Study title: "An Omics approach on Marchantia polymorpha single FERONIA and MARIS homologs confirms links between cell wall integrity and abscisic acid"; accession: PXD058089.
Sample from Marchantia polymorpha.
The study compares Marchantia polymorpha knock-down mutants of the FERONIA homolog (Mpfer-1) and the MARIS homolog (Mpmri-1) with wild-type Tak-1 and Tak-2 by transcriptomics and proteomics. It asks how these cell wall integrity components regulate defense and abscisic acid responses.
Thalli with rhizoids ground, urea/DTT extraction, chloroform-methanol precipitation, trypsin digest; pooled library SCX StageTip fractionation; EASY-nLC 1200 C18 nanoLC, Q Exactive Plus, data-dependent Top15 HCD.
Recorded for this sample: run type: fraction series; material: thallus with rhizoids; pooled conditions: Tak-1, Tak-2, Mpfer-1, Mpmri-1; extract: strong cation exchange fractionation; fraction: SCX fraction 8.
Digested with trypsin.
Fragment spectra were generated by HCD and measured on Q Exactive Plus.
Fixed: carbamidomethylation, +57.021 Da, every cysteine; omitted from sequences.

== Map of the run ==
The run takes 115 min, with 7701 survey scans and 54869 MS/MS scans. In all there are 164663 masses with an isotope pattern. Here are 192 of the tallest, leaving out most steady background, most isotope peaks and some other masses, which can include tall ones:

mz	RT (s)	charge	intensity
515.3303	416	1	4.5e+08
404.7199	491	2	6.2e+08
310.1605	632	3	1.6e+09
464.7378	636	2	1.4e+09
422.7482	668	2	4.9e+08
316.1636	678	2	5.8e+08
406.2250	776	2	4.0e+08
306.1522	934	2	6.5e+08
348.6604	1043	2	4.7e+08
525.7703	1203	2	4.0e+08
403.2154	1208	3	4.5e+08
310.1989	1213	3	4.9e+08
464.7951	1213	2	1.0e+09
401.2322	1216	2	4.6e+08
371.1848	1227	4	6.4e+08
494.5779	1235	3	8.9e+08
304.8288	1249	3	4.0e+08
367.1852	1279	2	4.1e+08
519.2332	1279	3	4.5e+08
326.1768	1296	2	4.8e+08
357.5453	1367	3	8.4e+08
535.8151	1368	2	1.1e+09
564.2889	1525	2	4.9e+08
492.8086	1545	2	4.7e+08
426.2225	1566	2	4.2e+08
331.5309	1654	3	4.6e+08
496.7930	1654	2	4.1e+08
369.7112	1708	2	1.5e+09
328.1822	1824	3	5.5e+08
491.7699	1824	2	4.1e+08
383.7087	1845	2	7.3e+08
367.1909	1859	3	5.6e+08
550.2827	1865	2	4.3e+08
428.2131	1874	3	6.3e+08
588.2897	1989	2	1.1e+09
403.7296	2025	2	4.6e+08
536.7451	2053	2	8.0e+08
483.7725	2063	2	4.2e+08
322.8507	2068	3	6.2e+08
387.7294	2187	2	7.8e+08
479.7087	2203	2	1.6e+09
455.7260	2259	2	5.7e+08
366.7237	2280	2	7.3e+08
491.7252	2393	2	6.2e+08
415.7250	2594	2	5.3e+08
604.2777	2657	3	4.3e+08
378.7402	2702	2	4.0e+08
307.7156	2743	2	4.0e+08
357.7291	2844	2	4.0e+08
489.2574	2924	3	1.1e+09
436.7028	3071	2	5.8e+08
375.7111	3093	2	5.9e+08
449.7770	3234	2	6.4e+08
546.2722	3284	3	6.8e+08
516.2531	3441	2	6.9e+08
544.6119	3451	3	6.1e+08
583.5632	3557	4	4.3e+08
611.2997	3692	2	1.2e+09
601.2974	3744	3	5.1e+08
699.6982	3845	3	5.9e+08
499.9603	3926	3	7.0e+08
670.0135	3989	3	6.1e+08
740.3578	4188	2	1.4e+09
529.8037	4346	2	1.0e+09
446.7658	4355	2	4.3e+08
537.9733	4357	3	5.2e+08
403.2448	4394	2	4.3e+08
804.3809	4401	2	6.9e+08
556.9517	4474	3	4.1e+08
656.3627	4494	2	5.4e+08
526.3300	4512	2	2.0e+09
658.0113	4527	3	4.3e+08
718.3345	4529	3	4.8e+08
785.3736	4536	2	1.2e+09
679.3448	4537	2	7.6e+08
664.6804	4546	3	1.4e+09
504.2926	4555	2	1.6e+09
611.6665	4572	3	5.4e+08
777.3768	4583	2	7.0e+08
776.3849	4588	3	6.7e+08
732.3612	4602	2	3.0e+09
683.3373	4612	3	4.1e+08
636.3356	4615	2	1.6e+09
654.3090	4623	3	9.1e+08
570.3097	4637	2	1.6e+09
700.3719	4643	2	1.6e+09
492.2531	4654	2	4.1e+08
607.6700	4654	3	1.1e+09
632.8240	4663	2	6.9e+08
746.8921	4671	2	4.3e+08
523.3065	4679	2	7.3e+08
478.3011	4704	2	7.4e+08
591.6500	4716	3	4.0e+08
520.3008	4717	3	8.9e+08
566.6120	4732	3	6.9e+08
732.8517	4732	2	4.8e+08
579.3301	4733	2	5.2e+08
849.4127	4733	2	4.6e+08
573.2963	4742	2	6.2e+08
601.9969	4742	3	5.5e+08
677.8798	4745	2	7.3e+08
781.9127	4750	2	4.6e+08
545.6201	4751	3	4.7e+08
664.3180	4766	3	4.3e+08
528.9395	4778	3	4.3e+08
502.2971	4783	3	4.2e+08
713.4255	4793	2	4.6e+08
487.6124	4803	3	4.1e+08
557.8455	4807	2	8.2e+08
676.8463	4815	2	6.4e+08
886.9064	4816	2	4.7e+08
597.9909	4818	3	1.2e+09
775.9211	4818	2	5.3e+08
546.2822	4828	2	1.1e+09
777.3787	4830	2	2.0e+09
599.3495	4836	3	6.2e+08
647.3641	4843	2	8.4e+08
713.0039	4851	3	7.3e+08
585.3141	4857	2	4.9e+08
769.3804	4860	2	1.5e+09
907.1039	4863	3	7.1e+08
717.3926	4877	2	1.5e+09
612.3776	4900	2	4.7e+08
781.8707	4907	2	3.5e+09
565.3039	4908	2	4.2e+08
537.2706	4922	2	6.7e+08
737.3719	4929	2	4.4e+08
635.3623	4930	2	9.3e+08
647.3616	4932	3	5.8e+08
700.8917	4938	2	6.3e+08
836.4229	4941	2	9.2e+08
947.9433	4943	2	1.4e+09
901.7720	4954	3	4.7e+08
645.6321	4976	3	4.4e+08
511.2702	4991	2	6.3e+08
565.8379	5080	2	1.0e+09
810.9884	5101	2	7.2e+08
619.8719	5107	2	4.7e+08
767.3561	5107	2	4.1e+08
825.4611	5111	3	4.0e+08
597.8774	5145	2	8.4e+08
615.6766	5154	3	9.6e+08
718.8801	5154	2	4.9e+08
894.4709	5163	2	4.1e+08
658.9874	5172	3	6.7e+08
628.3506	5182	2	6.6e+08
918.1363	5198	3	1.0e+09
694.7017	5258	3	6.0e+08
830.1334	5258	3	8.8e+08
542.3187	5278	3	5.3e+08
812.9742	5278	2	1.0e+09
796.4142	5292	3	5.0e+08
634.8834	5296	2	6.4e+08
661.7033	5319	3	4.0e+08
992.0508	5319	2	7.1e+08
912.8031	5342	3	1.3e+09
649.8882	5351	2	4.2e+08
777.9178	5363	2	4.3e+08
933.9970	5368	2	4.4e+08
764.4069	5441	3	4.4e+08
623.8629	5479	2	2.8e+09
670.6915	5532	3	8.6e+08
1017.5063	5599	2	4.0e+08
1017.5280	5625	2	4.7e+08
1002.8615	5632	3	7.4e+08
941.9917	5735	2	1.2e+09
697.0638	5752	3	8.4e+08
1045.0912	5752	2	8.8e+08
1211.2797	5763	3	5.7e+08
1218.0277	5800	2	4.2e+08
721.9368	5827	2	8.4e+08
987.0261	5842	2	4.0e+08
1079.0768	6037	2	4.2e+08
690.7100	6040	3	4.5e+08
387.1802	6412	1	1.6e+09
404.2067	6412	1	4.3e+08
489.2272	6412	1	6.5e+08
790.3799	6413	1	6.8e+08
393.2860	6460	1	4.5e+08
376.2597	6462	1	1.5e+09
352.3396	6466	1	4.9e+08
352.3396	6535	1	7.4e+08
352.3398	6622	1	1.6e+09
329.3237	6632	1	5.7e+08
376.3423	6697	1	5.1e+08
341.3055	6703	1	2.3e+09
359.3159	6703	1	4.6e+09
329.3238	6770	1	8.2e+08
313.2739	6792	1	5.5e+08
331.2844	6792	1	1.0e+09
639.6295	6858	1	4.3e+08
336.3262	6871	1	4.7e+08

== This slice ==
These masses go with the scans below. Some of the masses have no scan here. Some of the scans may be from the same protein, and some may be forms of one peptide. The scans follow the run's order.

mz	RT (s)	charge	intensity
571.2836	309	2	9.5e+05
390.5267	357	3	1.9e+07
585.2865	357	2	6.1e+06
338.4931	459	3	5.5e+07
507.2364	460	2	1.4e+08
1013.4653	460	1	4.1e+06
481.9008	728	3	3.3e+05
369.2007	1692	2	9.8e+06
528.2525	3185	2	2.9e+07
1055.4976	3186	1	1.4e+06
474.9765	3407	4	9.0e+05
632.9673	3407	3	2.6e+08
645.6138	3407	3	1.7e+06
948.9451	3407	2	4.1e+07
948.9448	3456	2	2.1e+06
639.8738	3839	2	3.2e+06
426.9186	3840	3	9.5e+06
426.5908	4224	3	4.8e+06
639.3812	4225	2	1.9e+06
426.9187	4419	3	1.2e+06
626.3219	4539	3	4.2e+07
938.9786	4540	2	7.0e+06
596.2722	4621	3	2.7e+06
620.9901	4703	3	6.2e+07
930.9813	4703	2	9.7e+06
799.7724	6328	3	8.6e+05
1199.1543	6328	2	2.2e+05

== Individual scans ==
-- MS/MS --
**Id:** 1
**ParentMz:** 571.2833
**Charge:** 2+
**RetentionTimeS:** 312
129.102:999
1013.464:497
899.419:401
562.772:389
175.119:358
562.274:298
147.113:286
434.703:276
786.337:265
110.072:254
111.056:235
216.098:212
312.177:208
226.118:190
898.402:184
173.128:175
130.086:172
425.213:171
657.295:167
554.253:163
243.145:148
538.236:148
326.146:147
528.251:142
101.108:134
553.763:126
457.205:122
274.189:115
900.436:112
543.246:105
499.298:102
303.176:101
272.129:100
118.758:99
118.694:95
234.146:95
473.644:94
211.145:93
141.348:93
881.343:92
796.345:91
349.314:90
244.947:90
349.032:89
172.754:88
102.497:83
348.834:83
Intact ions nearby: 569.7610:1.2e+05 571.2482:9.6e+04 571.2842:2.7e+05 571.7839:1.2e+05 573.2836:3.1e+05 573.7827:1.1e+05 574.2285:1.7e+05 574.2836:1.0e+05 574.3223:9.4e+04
What each peak is: y8 1013.464 | y7 899.419 | precursor-NH3++ 562.772 | y1 175.119 | precursor-H2O++ 562.274 | y6 786.337 | immonium H 110.072 | y2 312.177 | b2-NH3 226.118 | y5 657.295 | b2 243.145 | y4 528.251 | a1 101.108
Possible identities:
* KNLEESEHR - firm
Protein: 5-methyltetrahydropteroyltriglutamate--homocysteine S-methyltransferase (Mp_1g04570, A0AAF6ALH6)

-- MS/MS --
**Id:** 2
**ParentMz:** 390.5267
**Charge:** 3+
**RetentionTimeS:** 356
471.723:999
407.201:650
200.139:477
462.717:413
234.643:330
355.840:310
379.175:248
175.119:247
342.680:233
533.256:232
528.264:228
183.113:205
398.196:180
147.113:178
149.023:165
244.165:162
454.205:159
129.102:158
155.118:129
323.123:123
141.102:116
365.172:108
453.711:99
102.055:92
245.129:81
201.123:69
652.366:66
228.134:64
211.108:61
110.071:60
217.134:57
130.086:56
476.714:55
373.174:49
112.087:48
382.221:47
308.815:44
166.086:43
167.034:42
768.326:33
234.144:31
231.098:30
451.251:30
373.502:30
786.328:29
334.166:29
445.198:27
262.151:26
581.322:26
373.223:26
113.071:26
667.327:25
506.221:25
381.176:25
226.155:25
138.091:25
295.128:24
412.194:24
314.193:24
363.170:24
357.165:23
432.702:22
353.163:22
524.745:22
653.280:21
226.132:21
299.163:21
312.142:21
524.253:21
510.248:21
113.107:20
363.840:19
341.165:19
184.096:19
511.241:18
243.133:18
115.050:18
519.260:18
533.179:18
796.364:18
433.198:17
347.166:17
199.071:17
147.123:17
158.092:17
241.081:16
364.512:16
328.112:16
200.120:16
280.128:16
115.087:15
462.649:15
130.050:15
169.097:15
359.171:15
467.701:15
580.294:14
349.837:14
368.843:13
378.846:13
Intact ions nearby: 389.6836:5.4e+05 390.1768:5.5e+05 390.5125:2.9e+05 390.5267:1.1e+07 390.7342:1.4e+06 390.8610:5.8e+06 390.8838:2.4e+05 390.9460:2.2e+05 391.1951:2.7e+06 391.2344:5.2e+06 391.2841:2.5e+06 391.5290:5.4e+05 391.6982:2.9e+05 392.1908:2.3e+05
What each peak is: y7++ 471.723 | y6++ 407.201 | a2 200.139 | y7-H2O++ 462.717 | y3++ 234.643 | y1 175.119 | y5++ 342.680 | y8++ 528.264 | y6-H2O++ 398.196 | immonium E 102.055 | b2 228.134 | b2-NH3 211.108 | immonium H 110.071 | immonium R-NH3 112.087 | y3-NH3 451.251 | y5-NH3++ 334.166 | y5-NH3 667.327 | y2-NH3 314.193 | y3-NH3++ 226.132 | y4++ 299.163 | int(LE) 243.133 | y8-H2O++ 519.260 | y6-NH3 796.364 | y1-NH3 158.092 | y4-NH3 580.294
Possible identities:
* NLEESEHRR - firm
Protein: 5-methyltetrahydropteroyltriglutamate--homocysteine S-methyltransferase (Mp_1g04570, A0AAF6ALH6)

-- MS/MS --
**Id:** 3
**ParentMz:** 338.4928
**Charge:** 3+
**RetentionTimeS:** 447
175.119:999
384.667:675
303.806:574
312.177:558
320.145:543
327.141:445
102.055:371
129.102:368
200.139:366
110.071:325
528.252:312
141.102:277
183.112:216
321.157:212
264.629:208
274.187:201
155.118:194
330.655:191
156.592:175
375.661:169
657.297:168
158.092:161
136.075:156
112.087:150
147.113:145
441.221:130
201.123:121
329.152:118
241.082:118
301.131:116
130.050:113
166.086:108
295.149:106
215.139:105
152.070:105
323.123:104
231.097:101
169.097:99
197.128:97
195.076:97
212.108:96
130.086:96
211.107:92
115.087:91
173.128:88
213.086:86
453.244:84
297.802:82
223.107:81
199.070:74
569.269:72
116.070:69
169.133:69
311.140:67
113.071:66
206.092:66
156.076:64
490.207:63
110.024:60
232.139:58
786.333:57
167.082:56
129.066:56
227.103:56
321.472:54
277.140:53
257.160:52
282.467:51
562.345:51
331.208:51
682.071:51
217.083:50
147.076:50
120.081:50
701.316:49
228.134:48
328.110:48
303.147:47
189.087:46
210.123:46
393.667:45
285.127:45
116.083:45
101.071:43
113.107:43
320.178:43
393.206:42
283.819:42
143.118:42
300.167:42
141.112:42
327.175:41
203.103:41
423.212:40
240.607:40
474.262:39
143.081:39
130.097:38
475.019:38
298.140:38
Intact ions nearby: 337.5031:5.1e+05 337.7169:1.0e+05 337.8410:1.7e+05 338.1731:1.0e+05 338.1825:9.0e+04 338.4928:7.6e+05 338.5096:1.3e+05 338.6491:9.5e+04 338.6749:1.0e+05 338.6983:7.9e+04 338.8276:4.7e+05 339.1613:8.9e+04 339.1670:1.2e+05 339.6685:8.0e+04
Against scan 1, this peptide measures about 128.10 Da lighter. The peaks in common include scan 1's y1, y2, y4, y5 and y6.
What each peak is: y1 175.119 | y6-H2O++ 384.667 | y2 312.177 | y5-H2O++ 320.145 | immonium E 102.055 | a2 200.139 | immonium H 110.071 | y4 528.252 | y4++ 264.629 | y2++ 156.592 | y5 657.297 | y1-NH3 158.092 | immonium R-NH3 112.087 | y3 441.221 | y5++ 329.152 | y2-NH3 295.149 | y3-H2O++ 212.108 | b2-NH3 211.107 | y6 786.333 | b2 228.134 | b2-H2O 210.123 | y6++ 393.667 | y3-H2O 423.212
Possible identities:
* NLEESEHR - firm
Protein: 5-methyltetrahydropteroyltriglutamate--homocysteine S-methyltransferase (Mp_1g04570, A0AAF6ALH6)

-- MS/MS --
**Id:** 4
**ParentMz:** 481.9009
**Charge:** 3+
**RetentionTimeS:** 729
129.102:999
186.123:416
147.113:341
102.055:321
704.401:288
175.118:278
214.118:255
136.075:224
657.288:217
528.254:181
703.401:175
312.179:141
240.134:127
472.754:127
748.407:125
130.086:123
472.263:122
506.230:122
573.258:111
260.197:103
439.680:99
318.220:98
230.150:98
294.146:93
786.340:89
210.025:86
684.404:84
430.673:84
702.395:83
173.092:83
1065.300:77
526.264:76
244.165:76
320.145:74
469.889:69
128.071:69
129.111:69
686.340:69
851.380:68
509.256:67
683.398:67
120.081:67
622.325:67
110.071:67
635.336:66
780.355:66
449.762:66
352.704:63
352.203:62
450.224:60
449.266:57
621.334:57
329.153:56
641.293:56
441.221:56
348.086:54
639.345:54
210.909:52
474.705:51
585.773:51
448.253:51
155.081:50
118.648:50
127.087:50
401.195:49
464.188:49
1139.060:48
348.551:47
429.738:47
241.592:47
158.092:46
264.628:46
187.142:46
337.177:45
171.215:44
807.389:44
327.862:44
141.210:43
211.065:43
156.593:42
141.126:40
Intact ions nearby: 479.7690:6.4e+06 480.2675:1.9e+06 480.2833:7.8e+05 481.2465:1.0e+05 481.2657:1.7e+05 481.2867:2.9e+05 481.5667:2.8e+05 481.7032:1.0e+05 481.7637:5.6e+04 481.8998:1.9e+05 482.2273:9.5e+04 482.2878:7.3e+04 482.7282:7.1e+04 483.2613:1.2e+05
What each peak is: a1 102.055 | y1 175.118 | y5 657.288 | y4 528.254 | y2 312.179 | y6 786.340 | a2 173.092 | b5-H2O 526.264 | y5-H2O++ 320.145 | immonium H 110.071 | y5++ 329.153 | y3 441.221 | b6-H2O 639.345 | y1-NH3 158.092 | y4++ 264.628 | y2++ 156.593
Possible identities:
* EATKNLEESEHR as its M+1 isotope - firm
Protein: 5-methyltetrahydropteroyltriglutamate--homocysteine S-methyltransferase (Mp_1g04570, A0AAF6ALH6)

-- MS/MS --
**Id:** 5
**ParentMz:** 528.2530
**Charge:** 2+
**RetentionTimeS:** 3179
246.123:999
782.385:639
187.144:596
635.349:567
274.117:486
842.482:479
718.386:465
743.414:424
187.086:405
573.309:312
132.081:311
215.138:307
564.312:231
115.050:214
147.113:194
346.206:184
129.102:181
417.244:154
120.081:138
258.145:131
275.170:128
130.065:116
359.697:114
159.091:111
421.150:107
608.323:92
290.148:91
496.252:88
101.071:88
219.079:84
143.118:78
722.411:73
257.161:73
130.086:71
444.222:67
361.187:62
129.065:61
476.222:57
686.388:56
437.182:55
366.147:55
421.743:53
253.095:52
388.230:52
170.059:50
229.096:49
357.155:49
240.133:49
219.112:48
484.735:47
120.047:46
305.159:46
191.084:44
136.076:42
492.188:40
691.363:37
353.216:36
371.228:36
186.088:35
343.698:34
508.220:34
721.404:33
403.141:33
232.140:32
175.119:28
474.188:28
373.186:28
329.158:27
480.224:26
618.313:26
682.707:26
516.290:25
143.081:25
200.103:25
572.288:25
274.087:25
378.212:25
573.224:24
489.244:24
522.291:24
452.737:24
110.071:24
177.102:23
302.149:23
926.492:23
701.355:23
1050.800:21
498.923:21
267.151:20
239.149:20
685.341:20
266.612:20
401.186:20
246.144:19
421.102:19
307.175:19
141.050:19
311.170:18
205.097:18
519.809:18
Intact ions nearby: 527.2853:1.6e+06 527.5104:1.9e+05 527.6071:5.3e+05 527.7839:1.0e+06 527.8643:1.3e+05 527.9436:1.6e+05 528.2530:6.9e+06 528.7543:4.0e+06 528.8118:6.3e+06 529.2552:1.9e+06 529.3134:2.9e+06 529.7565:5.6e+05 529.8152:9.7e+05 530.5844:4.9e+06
What each peak is: a2 246.123 | y7 782.385 | y6 635.349 | b2 274.117 | y7-CH4SO 718.386 | y5 564.312 | y1 147.113 | y3 346.206 | y1-H2O 129.102 | y4 417.244 | immonium F 120.081 | y2-NH3 258.145 | y2 275.170 | immonium W 159.091 | b3 421.150 | int(AFA) 290.148 | precursor-CH4SO++ 496.252 | immonium Q 101.071 | y2-H2O 257.161 | y1-NH3 130.086 | int(AFAA) 361.187 | y8-NH3++ 476.222 | int(M[+15.9949]AFA) 437.182 | int(M[+15.9949]AF) 366.147 | b3-CH4SO 357.155 | y8++ 484.735 | b4 492.188 | b3-H2O 403.141 | y8-CH4SO++ 452.737
Possible identities:
* SWM[+15.9949]AFAAQK - firm
Protein: 5-methyltetrahydropteroyltriglutamate--homocysteine S-methyltransferase (Mp_1g04570, A0AAF6ALH6)
Probable second peptide in the scan: TIVGIGQGVGR (2+, m/z 528.81): y1 175.119 | b2 215.138 | y2 232.140 | b4 371.228 | y4 388.230 | y5 516.290 | y6 573.309 | y7 686.388 | y8 743.414 | y9 842.482

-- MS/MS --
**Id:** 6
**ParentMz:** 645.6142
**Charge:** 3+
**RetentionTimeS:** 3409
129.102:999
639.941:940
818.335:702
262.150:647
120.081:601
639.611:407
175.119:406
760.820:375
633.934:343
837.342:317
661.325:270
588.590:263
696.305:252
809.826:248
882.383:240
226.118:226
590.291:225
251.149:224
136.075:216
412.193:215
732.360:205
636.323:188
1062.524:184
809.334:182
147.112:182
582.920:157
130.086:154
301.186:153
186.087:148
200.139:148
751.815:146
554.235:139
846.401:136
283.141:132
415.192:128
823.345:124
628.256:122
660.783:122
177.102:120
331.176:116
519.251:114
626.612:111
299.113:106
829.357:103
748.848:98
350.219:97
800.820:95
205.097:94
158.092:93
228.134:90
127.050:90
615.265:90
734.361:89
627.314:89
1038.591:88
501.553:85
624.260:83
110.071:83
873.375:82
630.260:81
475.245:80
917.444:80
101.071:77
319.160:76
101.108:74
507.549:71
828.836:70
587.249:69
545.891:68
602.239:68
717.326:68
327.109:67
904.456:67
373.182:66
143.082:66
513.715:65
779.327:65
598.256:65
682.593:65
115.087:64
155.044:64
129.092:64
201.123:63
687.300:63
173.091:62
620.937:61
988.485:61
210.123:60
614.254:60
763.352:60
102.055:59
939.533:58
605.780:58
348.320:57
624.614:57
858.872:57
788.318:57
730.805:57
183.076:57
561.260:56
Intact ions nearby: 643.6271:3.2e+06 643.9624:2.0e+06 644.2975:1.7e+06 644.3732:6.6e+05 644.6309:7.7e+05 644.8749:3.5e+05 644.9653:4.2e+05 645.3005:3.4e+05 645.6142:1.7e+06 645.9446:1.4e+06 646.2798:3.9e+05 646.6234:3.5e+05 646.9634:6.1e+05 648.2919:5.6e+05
What each peak is: none
Possible identities: no reliable match

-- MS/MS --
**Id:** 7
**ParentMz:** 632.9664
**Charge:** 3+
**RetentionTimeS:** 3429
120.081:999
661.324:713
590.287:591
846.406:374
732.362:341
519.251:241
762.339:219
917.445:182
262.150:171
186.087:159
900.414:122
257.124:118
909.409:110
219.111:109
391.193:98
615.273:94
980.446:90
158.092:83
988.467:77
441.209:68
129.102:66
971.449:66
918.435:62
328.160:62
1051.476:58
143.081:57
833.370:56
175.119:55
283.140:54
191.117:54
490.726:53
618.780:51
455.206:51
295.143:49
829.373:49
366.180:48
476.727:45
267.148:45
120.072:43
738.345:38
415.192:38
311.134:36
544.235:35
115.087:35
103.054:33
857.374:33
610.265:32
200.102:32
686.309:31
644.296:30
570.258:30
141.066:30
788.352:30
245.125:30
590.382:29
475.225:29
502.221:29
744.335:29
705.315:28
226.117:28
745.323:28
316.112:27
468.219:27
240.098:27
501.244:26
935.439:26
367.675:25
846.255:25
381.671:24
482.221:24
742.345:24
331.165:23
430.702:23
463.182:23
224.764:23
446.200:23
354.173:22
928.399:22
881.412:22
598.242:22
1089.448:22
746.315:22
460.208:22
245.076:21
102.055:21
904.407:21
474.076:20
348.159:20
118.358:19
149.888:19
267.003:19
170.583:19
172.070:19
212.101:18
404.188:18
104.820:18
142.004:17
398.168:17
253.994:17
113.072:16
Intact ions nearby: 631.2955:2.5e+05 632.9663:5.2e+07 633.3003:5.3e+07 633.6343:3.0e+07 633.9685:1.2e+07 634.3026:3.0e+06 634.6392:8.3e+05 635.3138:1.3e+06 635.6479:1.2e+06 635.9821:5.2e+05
What each peak is: immonium F 120.081 | y6 661.324 | y5 590.287 | y8 846.406 | y7 732.362 | y4 519.251 | b7 762.339 | y9 917.445 | y2 262.150 | int(AN) 186.087 | y9-NH3 900.414 | int(AAN) 257.124 | b8 909.409 | int(AF) 219.111 | y3 391.193 | b6 615.273 | b9 980.446 | y1-NH3 158.092 | y10 988.467 | y10-NH3 971.449 | int(AANA) 328.160 | b10 1051.476 | int(AA) 143.081 | y1 175.119 | b3-NH3 283.140 | int(AF-CO) 191.117 | b9++ 490.726 | b12++ 618.780 | b8++ 455.206 | int(FF) 295.143 | y8-NH3 829.373 | int(AFF) 366.180 | int(FF-CO) 267.148 | b4 415.192 | b5 544.235 | int(AA-CO) 115.087 | b12-NH3++ 610.265 | int(AQ) 200.102 | y6-NH3 644.296 | y2-NH3 245.125 | y4-NH3 502.221 | b7-H2O 744.335 | int(DEA) 316.112 | y4-H2O 501.244 | b7++ 381.671 | y6++ 331.165 | int(DEAF) 463.182 | b8-H2O++ 446.200 | a8 881.412 | b6-NH3 598.242 | int(DE) 245.076 | immonium E 102.055 | b2 172.070 | b4-NH3 398.168
Possible identities:
* GNKDEAFFAANAAAQESR - firm
Protein: 5-methyltetrahydropteroyltriglutamate--homocysteine S-methyltransferase (Mp_1g04570, A0AAF6ALH6)

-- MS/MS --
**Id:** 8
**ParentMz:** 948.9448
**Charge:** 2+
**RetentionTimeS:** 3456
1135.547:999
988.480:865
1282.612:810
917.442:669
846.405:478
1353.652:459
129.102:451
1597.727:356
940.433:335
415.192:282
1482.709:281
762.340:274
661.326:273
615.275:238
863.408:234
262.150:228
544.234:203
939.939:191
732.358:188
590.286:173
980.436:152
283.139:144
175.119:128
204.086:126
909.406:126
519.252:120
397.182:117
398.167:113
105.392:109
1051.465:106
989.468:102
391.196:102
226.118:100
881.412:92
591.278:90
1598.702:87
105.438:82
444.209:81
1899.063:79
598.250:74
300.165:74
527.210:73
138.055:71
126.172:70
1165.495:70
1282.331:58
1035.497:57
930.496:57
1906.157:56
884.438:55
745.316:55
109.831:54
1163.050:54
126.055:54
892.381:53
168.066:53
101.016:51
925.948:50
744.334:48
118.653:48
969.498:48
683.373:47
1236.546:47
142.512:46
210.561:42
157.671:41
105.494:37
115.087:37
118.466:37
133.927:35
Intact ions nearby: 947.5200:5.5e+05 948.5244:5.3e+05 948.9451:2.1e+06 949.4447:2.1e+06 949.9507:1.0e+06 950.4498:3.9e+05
Same neutral mass as scan 7, at another charge and at about the same time. Recurring here: scan 7's y3, y4, y5, y6, y7, y8, y9 and y10.
What each peak is: y11 1135.547 | y10 988.480 | y12 1282.612 | y9 917.442 | y8 846.405 | y13 1353.652 | y15 1597.727 | precursor-NH3++ 940.433 | b4 415.192 | y14 1482.709 | b7 762.340 | y6 661.326 | b6 615.275 | y16++ 863.408 | y2 262.150 | b5 544.234 | precursor-H2O++ 939.939 | y7 732.358 | y5 590.286 | b9 980.436 | b3-NH3 283.139 | y1 175.119 | b8 909.406 | y4 519.252 | b4-H2O 397.182 | b4-NH3 398.167 | y3 391.196 | a8 881.412 | int(KDEA) 444.209 | b6-NH3 598.250 | b3 300.165 | b5-NH3 527.210 | b7-NH3 745.316 | b8-NH3 892.381 | b7-H2O 744.334 | b12 1236.546
Possible identities:
* GNKDEAFFAANAAAQESR - firm
Protein: 5-methyltetrahydropteroyltriglutamate--homocysteine S-methyltransferase (Mp_1g04570, A0AAF6ALH6)

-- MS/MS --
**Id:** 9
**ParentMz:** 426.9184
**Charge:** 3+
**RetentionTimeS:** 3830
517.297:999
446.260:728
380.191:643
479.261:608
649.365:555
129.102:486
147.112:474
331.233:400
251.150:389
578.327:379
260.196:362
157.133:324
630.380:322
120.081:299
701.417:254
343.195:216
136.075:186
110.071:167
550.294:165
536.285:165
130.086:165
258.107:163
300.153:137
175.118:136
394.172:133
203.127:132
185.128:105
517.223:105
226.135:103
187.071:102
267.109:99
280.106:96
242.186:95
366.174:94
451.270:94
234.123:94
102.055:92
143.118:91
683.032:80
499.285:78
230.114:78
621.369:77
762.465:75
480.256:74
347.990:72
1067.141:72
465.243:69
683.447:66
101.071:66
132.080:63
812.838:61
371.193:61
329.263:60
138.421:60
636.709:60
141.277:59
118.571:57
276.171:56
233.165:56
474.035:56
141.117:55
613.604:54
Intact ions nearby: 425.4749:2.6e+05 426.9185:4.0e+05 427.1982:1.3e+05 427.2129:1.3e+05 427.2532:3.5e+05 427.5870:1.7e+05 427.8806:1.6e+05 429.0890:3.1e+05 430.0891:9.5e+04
What each peak is: y5 517.297 | y4 446.260 | b3 380.191 | b4 479.261 | b6 649.365 | y1-H2O 129.102 | y1 147.112 | y3 331.233 | b2 251.150 | b5 578.327 | y2 260.196 | int(AL-CO) 157.133 | y6 630.380 | y7 701.417 | immonium H 110.071 | y1-NH3 130.086 | int(AN[+0.9840]A) 258.107 | int(LAN[+0.9840]) 300.153 | int(AL) 185.128 | int(AN[+0.9840]) 187.071 | int(HE) 267.109 | y2-H2O 242.186 | int(HEV) 366.174 | immonium E 102.055 | a6 621.369 | int(HEVV) 465.243 | int(ALAN[+0.9840]) 371.193
Possible identities:
* LHEVVALAN[+0.9840]ALK - firm
Protein: 5-methyltetrahydropteroyltriglutamate--homocysteine S-methyltransferase (Mp_1g04570, A0AAF6ALH6)

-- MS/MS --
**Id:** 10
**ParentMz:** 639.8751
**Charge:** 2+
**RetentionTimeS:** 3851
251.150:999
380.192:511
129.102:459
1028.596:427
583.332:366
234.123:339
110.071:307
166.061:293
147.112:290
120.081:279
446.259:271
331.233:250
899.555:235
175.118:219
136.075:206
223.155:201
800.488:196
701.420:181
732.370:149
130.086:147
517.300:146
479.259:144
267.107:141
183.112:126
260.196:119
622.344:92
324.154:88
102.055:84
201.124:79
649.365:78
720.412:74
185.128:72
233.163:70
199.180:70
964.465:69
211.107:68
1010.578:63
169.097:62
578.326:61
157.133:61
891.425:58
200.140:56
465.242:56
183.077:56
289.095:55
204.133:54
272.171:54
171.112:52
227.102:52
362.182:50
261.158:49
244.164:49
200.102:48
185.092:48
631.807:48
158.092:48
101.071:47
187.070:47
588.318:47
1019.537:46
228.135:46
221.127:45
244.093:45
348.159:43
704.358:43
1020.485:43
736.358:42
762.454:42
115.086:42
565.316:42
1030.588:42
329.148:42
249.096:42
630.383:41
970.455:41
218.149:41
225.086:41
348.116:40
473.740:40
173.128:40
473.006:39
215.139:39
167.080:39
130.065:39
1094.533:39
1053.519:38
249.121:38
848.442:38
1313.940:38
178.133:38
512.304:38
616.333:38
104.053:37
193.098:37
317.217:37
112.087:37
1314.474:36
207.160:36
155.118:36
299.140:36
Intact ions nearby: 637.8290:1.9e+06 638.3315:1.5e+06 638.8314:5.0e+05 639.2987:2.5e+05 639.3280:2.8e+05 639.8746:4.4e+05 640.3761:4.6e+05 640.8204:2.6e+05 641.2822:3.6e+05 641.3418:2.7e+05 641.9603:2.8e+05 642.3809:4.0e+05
The same neutral mass as scan 9, at another charge and at about the same time. Recurring here: that scan's b6, y1, y2, y3, y4, y5, y6 and y7.
What each peak is: b2 251.150 | b3 380.192 | y1-H2O 129.102 | y10 1028.596 | y11++ 583.332 | immonium H 110.071 | y1 147.112 | y4 446.259 | y3 331.233 | y9 899.555 | a2 223.155 | y8 800.488 | y7 701.420 | y1-NH3 130.086 | y5 517.300 | b4 479.259 | int(HE) 267.107 | y2 260.196 | immonium E 102.055 | b6 649.365 | int(AL) 185.128 | y10-H2O 1010.578 | b5 578.326 | int(AL-CO) 157.133 | int(HEVV) 465.242 | int(VA) 171.112 | b3-H2O 362.182 | int(AN[+0.9840]) 187.070 | b7 762.454 | int(HE-H2O) 249.096 | y6 630.383
Possible identities:
* LHEVVALAN[+0.9840]ALK - firm
Protein: 5-methyltetrahydropteroyltriglutamate--homocysteine S-methyltransferase (Mp_1g04570, A0AAF6ALH6)

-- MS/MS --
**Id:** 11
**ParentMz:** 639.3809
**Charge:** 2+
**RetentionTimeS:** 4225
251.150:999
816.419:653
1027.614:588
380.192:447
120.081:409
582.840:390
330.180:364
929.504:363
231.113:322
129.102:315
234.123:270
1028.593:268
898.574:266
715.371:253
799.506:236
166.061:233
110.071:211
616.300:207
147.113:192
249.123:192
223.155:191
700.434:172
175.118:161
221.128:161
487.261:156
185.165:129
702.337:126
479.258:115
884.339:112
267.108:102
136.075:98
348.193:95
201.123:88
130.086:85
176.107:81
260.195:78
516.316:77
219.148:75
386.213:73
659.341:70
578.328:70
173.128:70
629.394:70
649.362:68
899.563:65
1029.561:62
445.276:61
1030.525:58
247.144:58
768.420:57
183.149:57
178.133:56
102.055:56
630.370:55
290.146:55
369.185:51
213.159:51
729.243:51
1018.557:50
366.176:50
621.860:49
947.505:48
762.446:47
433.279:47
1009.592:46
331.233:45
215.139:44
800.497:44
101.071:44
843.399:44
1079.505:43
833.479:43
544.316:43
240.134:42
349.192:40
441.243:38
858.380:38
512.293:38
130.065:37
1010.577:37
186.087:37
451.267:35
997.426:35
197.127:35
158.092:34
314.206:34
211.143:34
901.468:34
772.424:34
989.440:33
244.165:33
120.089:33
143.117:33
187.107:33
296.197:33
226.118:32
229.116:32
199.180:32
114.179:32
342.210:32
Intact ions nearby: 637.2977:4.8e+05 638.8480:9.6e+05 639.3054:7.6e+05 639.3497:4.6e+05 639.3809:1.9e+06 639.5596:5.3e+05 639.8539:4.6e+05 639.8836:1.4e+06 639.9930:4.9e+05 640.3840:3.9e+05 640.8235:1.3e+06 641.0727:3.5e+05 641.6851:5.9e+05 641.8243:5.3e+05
Relative to scan 9, this peptide measures about 0.99 Da lighter. Recurring here: scan 9's b2, b3, b4, b5, b6, y1, y2 and y3. Shifted by that mass: scan 9's y4 to 445.276, y5 to 516.316, y6 to 629.394, y7 to 700.434.
What each peak is: b2 251.150 | y10 1027.614 | b3 380.192 | y11++ 582.840 | b9-H2O 929.504 | y1-H2O 129.102 | y9 898.574 | y8 799.506 | immonium H 110.071 | y1 147.113 | a2 223.155 | y7 700.434 | b4 479.258 | int(HE) 267.108 | int(EV-CO) 201.123 | y1-NH3 130.086 | y2 260.195 | y5 516.316 | b5 578.328 | y6 629.394 | b6 649.362 | y4 445.276 | immonium E 102.055 | precursor-H2O++ 630.370 | b10 1018.557 | int(HEV) 366.176 | b7 762.446 | y10-H2O 1009.592 | y3 331.233 | b8 833.479 | y10-NH3 1010.577 | int(AN) 186.087 | a4 451.267 | int(AN-CO) 158.092 | y3-NH3 314.206 | int(EV) 229.116 | y7-NH3++ 342.210
Possible identities:
* LHEVVALANALK - firm
Protein: 5-methyltetrahydropteroyltriglutamate--homocysteine S-methyltransferase (Mp_1g04570, A0AAF6ALH6)

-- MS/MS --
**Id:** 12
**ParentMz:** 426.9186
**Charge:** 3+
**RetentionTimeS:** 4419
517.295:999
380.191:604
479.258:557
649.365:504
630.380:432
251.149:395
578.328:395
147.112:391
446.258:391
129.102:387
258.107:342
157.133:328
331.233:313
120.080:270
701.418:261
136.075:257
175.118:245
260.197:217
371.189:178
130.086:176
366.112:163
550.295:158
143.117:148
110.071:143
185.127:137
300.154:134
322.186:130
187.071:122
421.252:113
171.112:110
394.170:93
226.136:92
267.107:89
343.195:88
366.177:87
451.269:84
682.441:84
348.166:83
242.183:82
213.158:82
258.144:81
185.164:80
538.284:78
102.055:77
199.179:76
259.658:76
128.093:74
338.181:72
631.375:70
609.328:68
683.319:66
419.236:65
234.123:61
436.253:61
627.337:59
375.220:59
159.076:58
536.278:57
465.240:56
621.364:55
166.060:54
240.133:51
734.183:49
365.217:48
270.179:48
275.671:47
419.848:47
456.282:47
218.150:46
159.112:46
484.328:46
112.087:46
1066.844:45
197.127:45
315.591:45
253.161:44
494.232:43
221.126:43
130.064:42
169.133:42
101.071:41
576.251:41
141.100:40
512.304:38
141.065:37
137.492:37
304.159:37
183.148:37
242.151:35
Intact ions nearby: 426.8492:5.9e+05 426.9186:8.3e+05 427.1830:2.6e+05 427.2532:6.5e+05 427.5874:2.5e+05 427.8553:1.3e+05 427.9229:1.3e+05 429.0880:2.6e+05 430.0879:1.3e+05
Same precursor as scan 9, but 10 min later. Shared peaks include that scan's b6, y1, y2, y3, y4, y5, y6 and y7.
What each peak is: y5 517.295 | b3 380.191 | b4 479.258 | b6 649.365 | y6 630.380 | b2 251.149 | b5 578.328 | y1 147.112 | y4 446.258 | y1-H2O 129.102 | int(AN[+0.9840]A) 258.107 | int(AL-CO) 157.133 | y3 331.233 | y7 701.418 | y2 260.197 | int(ALAN[+0.9840]) 371.189 | y1-NH3 130.086 | int(VA-CO) 143.117 | immonium H 110.071 | int(AL) 185.127 | int(LAN[+0.9840]) 300.154 | int(AN[+0.9840]) 187.071 | int(VA) 171.112 | int(HE) 267.107 | int(HEV) 366.177 | int(HEV-H2O) 348.166 | y2-H2O 242.183 | immonium E 102.055 | int(AN[+0.9840]-CO) 159.076 | int(HEVV) 465.240 | b4++ 240.133 | int(VVA) 270.179
Possible identities:
* LHEVVALAN[+0.9840]ALK - firm
Protein: 5-methyltetrahydropteroyltriglutamate--homocysteine S-methyltransferase (Mp_1g04570, A0AAF6ALH6)

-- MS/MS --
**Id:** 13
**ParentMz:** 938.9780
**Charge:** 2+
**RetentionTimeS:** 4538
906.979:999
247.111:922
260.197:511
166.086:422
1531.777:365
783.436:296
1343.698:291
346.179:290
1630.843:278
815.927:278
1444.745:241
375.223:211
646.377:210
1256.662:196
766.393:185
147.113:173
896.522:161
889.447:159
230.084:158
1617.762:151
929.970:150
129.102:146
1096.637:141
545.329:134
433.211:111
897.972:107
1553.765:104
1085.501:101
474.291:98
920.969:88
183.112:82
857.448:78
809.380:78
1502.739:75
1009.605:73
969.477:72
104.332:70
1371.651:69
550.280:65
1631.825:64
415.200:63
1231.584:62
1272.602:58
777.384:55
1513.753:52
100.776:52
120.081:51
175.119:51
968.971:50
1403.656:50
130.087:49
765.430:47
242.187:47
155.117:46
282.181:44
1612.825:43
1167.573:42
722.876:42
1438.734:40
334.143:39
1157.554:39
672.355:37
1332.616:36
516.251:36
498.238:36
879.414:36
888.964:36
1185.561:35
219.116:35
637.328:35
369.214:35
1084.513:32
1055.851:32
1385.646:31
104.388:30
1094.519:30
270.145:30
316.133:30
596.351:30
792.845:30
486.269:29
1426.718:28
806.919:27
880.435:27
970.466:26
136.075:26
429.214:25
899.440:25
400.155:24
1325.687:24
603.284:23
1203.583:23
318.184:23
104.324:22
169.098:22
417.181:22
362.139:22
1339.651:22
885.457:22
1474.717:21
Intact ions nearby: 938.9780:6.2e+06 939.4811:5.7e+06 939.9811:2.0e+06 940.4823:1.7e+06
What each peak is: precursor-CH4SO++ 906.979 | b2 247.111 | y2 260.197 | y14 1531.777 | y7 783.436 | y12 1343.698 | b3 346.179 | y15 1630.843 | y15++ 815.927 | y13 1444.745 | y3 375.223 | y6 646.377 | y11 1256.662 | y14++ 766.393 | y1 147.113 | y8 896.522 | y16++ 889.447 | b15 1617.762 | precursor-H2O++ 929.970 | y1-H2O 129.102 | y10 1096.637 | y5 545.329 | b4 433.211 | b15-CH4SO 1553.765 | y4 474.291 | b2-CH4SO 183.112 | y16-CH4SO++ 857.448 | b15++ 809.380 | b14 1502.739 | y9 1009.605 | b4-H2O 415.200 | b11 1231.584 | y14-H2O 1513.753 | b13 1403.656 | y1-NH3 130.087 | y7-H2O 765.430 | y2-H2O 242.187 | b3-CH4SO 282.181 | y15-H2O 1612.825 | y13++ 722.876 | b14-CH4SO 1438.734 | int(M[+15.9949]VS) 334.143 | y12++ 672.355 | b12 1332.616 | b5-H2O 516.251 | a2 219.116 | b4-CH4SO 369.214 | b13-H2O 1385.646 | b10 1094.519 | int(M[+15.9949]VS-H2O) 316.133 | y15-H2O++ 806.919 | y16-H2O++ 880.435 | y12-H2O 1325.687 | b6-H2O 603.284 | a11 1203.583 | a3 318.184
Possible identities:
* VM[+15.9949]VSTSCSLLHTAVDLK - firm
Protein: 5-methyltetrahydropteroyltriglutamate--homocysteine S-methyltransferase (Mp_1g04570, A0AAF6ALH6)

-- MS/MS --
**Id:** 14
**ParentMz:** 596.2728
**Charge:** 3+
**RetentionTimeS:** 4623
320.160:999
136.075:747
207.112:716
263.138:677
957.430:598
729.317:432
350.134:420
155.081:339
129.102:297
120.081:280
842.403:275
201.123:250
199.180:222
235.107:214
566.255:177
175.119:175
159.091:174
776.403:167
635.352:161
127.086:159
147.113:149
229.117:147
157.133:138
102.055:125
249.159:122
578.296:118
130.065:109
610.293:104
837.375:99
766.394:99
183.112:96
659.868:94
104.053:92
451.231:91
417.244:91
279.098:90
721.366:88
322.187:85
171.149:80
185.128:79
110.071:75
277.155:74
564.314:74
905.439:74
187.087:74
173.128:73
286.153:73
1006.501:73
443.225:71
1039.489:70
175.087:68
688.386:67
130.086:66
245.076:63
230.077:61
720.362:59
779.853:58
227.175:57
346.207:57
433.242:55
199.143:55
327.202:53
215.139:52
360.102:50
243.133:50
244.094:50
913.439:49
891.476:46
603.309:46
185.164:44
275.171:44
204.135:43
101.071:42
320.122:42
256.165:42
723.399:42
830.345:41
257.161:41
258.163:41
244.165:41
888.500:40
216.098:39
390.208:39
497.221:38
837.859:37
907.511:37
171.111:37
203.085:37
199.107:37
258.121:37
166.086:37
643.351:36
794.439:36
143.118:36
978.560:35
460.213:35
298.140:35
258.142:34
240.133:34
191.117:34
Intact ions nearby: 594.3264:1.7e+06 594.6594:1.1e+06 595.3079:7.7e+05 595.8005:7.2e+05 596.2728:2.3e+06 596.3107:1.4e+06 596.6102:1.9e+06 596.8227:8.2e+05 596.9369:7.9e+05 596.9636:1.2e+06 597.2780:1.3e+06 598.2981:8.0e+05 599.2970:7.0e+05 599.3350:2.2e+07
Against scan 5, the neutral mass is about 731.31 Da heavier. Recurring here: that scan's y1, y2, y3, y4, y5 and y6.
What each peak is: b8-CH4SO 957.430 | y1-H2O 129.102 | immonium F 120.081 | a2 201.123 | immonium W 159.091 | y6 635.352 | y1 147.113 | b2 229.117 | immonium E 102.055 | y14++ 837.375 | y7 766.394 | immonium M 104.053 | y4 417.244 | y5 564.314 | y9 1039.489 | y1-NH3 130.086 | y13++ 779.853 | y3 346.207 | y2 275.171 | immonium Q 101.071 | y2-H2O 257.161 | y2-NH3 258.142
Possible identities:
* LDDEM[+15.9949]KSWMAFAAQK - good
Protein: 5-methyltetrahydropteroyltriglutamate--homocysteine S-methyltransferase (Mp_1g04570, A0AAF6ALH6)

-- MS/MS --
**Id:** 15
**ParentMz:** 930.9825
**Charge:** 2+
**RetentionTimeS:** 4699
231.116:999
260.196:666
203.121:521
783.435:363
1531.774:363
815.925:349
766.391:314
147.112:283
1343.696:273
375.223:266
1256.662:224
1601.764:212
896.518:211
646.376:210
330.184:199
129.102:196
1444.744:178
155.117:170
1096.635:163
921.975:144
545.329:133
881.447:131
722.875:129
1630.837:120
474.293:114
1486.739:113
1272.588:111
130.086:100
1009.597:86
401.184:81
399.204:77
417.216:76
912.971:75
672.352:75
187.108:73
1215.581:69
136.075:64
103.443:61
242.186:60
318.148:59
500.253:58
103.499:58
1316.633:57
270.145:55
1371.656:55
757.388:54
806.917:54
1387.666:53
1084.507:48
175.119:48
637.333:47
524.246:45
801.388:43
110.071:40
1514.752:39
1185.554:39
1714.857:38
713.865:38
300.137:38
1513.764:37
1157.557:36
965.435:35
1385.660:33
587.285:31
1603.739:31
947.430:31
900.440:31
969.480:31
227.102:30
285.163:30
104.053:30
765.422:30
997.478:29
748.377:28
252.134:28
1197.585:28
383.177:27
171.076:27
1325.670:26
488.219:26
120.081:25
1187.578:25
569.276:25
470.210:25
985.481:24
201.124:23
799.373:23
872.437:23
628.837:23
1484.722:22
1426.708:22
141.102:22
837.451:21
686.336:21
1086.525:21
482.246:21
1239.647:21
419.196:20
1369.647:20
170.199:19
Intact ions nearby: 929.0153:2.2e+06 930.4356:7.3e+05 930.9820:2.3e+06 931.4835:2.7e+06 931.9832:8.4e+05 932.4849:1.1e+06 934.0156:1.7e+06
Compared with scan 13, this peptide measures about 15.99 Da lighter. Recurring here: that scan's y12, y12++, y13, y13++, y14, y14++, y15 and y15++. Shifted by that mass: that scan's b2 to 231.116, b3 to 330.184, b4 to 417.216, b11 to 1215.581, b12 to 1316.633.
What each peak is: b2 231.116 | y2 260.196 | a2 203.121 | y7 783.435 | y14 1531.774 | y15++ 815.925 | y14++ 766.391 | y1 147.112 | y12 1343.696 | y3 375.223 | y11 1256.662 | b15 1601.764 | y8 896.518 | y6 646.376 | b3 330.184 | y1-H2O 129.102 | y13 1444.744 | y10 1096.635 | precursor-H2O++ 921.975 | y5 545.329 | y16++ 881.447 | y13++ 722.875 | y15 1630.837 | y4 474.293 | b14 1486.739 | y1-NH3 130.086 | y9 1009.597 | b4-H2O 399.204 | b4 417.216 | y12++ 672.352 | int(VS) 187.108 | b11 1215.581 | y2-H2O 242.186 | int(MVS) 318.148 | b5-H2O 500.253 | b12 1316.633 | y14-H2O++ 757.388 | y15-H2O++ 806.917 | b13 1387.666 | b15++ 801.388 | immonium H 110.071 | y14-NH3 1514.752 | b16 1714.857 | y13-H2O++ 713.865 | int(MVS-H2O) 300.137 | y14-H2O 1513.764 | b9 965.435 | b6-H2O 587.285 | b9-H2O 947.430 | immonium M 104.053 | y7-H2O 765.422 | int(SL) 201.124 | y16-H2O++ 872.437 | y11++ 628.837 | y11-NH3 1239.647 | int(MVST) 419.196 | b13-H2O 1369.647
Possible identities:
* VMVSTSCSLLHTAVDLK - firm
Protein: 5-methyltetrahydropteroyltriglutamate--homocysteine S-methyltransferase (Mp_1g04570, A0AAF6ALH6)

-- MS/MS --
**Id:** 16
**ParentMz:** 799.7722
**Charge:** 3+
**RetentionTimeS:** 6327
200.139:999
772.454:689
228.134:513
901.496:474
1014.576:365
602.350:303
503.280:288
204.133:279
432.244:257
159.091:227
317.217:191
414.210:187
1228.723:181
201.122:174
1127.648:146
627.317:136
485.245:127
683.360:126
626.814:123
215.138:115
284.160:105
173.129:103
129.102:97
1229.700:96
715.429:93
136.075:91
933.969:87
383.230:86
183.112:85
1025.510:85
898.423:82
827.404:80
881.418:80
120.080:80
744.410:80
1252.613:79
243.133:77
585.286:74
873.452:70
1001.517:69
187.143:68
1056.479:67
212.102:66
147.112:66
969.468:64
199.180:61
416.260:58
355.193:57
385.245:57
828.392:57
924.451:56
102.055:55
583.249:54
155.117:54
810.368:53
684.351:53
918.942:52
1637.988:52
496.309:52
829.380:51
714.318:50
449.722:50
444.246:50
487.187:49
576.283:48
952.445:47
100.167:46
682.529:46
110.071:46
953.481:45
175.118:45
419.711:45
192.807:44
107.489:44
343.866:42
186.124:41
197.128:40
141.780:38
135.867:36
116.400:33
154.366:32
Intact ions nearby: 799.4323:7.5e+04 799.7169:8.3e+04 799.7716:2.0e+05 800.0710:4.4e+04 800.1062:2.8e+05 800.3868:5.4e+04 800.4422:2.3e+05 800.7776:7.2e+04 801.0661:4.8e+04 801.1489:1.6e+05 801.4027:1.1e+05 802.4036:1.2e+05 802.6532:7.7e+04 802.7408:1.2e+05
What each peak is: a2 200.139 | y8 772.454 | b2 228.134 | y9 901.496 | y10 1014.576 | y6 602.350 | y5 503.280 | y2 204.133 | y4 432.244 | immonium W 159.091 | y3 317.217 | b3 414.210 | y12 1228.723 | int(SL) 201.122 | y11 1127.648 | b4 485.245 | int(LT) 215.138 | int(SL-CO) 173.129 | y1-H2O 129.102 | y7 715.429 | int(SL-H2O) 183.112 | b7 827.404 | b8-NH3 881.418 | b12-H2O 1252.613 | int(LE) 243.133 | int(LT-CO) 187.143 | y1 147.112 | b9 969.468 | immonium E 102.055 | b7-NH3 810.368 | b6 714.318 | b9-NH3 952.445 | y2-H2O 186.124 | int(LT-H2O) 197.128
Possible identities:
* NIWANDLAASLTLLEGLVADLGK - firm
Protein: 5-methyltetrahydropteroyltriglutamate--homocysteine S-methyltransferase (Mp_1g04570, A0AAF6ALH6)

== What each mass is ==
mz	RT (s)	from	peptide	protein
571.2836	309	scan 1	KNLEESEHR	5-methyltetrahydropteroyltriglutamate--homocysteine S-methyltransferase (A0AAF6ALH6)
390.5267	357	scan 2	NLEESEHRR	5-methyltetrahydropteroyltriglutamate--homocysteine S-methyltransferase (A0AAF6ALH6)
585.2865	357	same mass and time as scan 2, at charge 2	NLEESEHRR	5-methyltetrahydropteroyltriglutamate--homocysteine S-methyltransferase (A0AAF6ALH6)
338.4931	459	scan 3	NLEESEHR	5-methyltetrahydropteroyltriglutamate--homocysteine S-methyltransferase (A0AAF6ALH6)
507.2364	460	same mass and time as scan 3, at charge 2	NLEESEHR	5-methyltetrahydropteroyltriglutamate--homocysteine S-methyltransferase (A0AAF6ALH6)
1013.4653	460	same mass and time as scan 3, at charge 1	NLEESEHR	5-methyltetrahydropteroyltriglutamate--homocysteine S-methyltransferase (A0AAF6ALH6)
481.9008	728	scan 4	EATKNLEESEHR as its M+1 isotope	5-methyltetrahydropteroyltriglutamate--homocysteine S-methyltransferase (A0AAF6ALH6)
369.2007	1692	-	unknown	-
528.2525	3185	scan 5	SWM[+15.9949]AFAAQK	5-methyltetrahydropteroyltriglutamate--homocysteine S-methyltransferase (A0AAF6ALH6)
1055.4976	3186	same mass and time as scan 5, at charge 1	SWM[+15.9949]AFAAQK	5-methyltetrahydropteroyltriglutamate--homocysteine S-methyltransferase (A0AAF6ALH6)
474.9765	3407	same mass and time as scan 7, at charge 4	GNKDEAFFAANAAAQESR	5-methyltetrahydropteroyltriglutamate--homocysteine S-methyltransferase (A0AAF6ALH6)
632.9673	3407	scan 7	GNKDEAFFAANAAAQESR	5-methyltetrahydropteroyltriglutamate--homocysteine S-methyltransferase (A0AAF6ALH6)
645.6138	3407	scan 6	unknown	-
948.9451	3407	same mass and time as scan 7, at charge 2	GNKDEAFFAANAAAQESR	5-methyltetrahydropteroyltriglutamate--homocysteine S-methyltransferase (A0AAF6ALH6)
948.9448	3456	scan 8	GNKDEAFFAANAAAQESR	5-methyltetrahydropteroyltriglutamate--homocysteine S-methyltransferase (A0AAF6ALH6)
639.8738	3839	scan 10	LHEVVALAN[+0.9840]ALK	5-methyltetrahydropteroyltriglutamate--homocysteine S-methyltransferase (A0AAF6ALH6)
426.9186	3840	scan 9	LHEVVALAN[+0.9840]ALK	5-methyltetrahydropteroyltriglutamate--homocysteine S-methyltransferase (A0AAF6ALH6)
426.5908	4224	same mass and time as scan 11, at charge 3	LHEVVALANALK	5-methyltetrahydropteroyltriglutamate--homocysteine S-methyltransferase (A0AAF6ALH6)
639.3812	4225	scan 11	LHEVVALANALK	5-methyltetrahydropteroyltriglutamate--homocysteine S-methyltransferase (A0AAF6ALH6)
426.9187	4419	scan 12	LHEVVALAN[+0.9840]ALK	5-methyltetrahydropteroyltriglutamate--homocysteine S-methyltransferase (A0AAF6ALH6)
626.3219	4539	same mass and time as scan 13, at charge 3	VM[+15.9949]VSTSCSLLHTAVDLK	5-methyltetrahydropteroyltriglutamate--homocysteine S-methyltransferase (A0AAF6ALH6)
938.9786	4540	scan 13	VM[+15.9949]VSTSCSLLHTAVDLK	5-methyltetrahydropteroyltriglutamate--homocysteine S-methyltransferase (A0AAF6ALH6)
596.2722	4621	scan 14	LDDEM[+15.9949]KSWMAFAAQK	5-methyltetrahydropteroyltriglutamate--homocysteine S-methyltransferase (A0AAF6ALH6)
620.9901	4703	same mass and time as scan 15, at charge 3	VMVSTSCSLLHTAVDLK	5-methyltetrahydropteroyltriglutamate--homocysteine S-methyltransferase (A0AAF6ALH6)
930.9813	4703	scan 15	VMVSTSCSLLHTAVDLK	5-methyltetrahydropteroyltriglutamate--homocysteine S-methyltransferase (A0AAF6ALH6)
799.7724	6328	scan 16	NIWANDLAASLTLLEGLVADLGK	5-methyltetrahydropteroyltriglutamate--homocysteine S-methyltransferase (A0AAF6ALH6)
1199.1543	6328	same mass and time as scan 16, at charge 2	NIWANDLAASLTLLEGLVADLGK	5-methyltetrahydropteroyltriglutamate--homocysteine S-methyltransferase (A0AAF6ALH6)

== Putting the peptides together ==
- Scans 1, 2, 3, 4, 5, 7, 8, 9, 10, 11, 12, 13, 14, 15 and 16: 10 peptides of 5-methyltetrahydropteroyltriglutamate--homocysteine S-methyltransferase (Mp_1g04570, A0AAF6ALH6). These scans cover residues 377-399, 402-418, 423-467 and 480-492 of its 845 residues.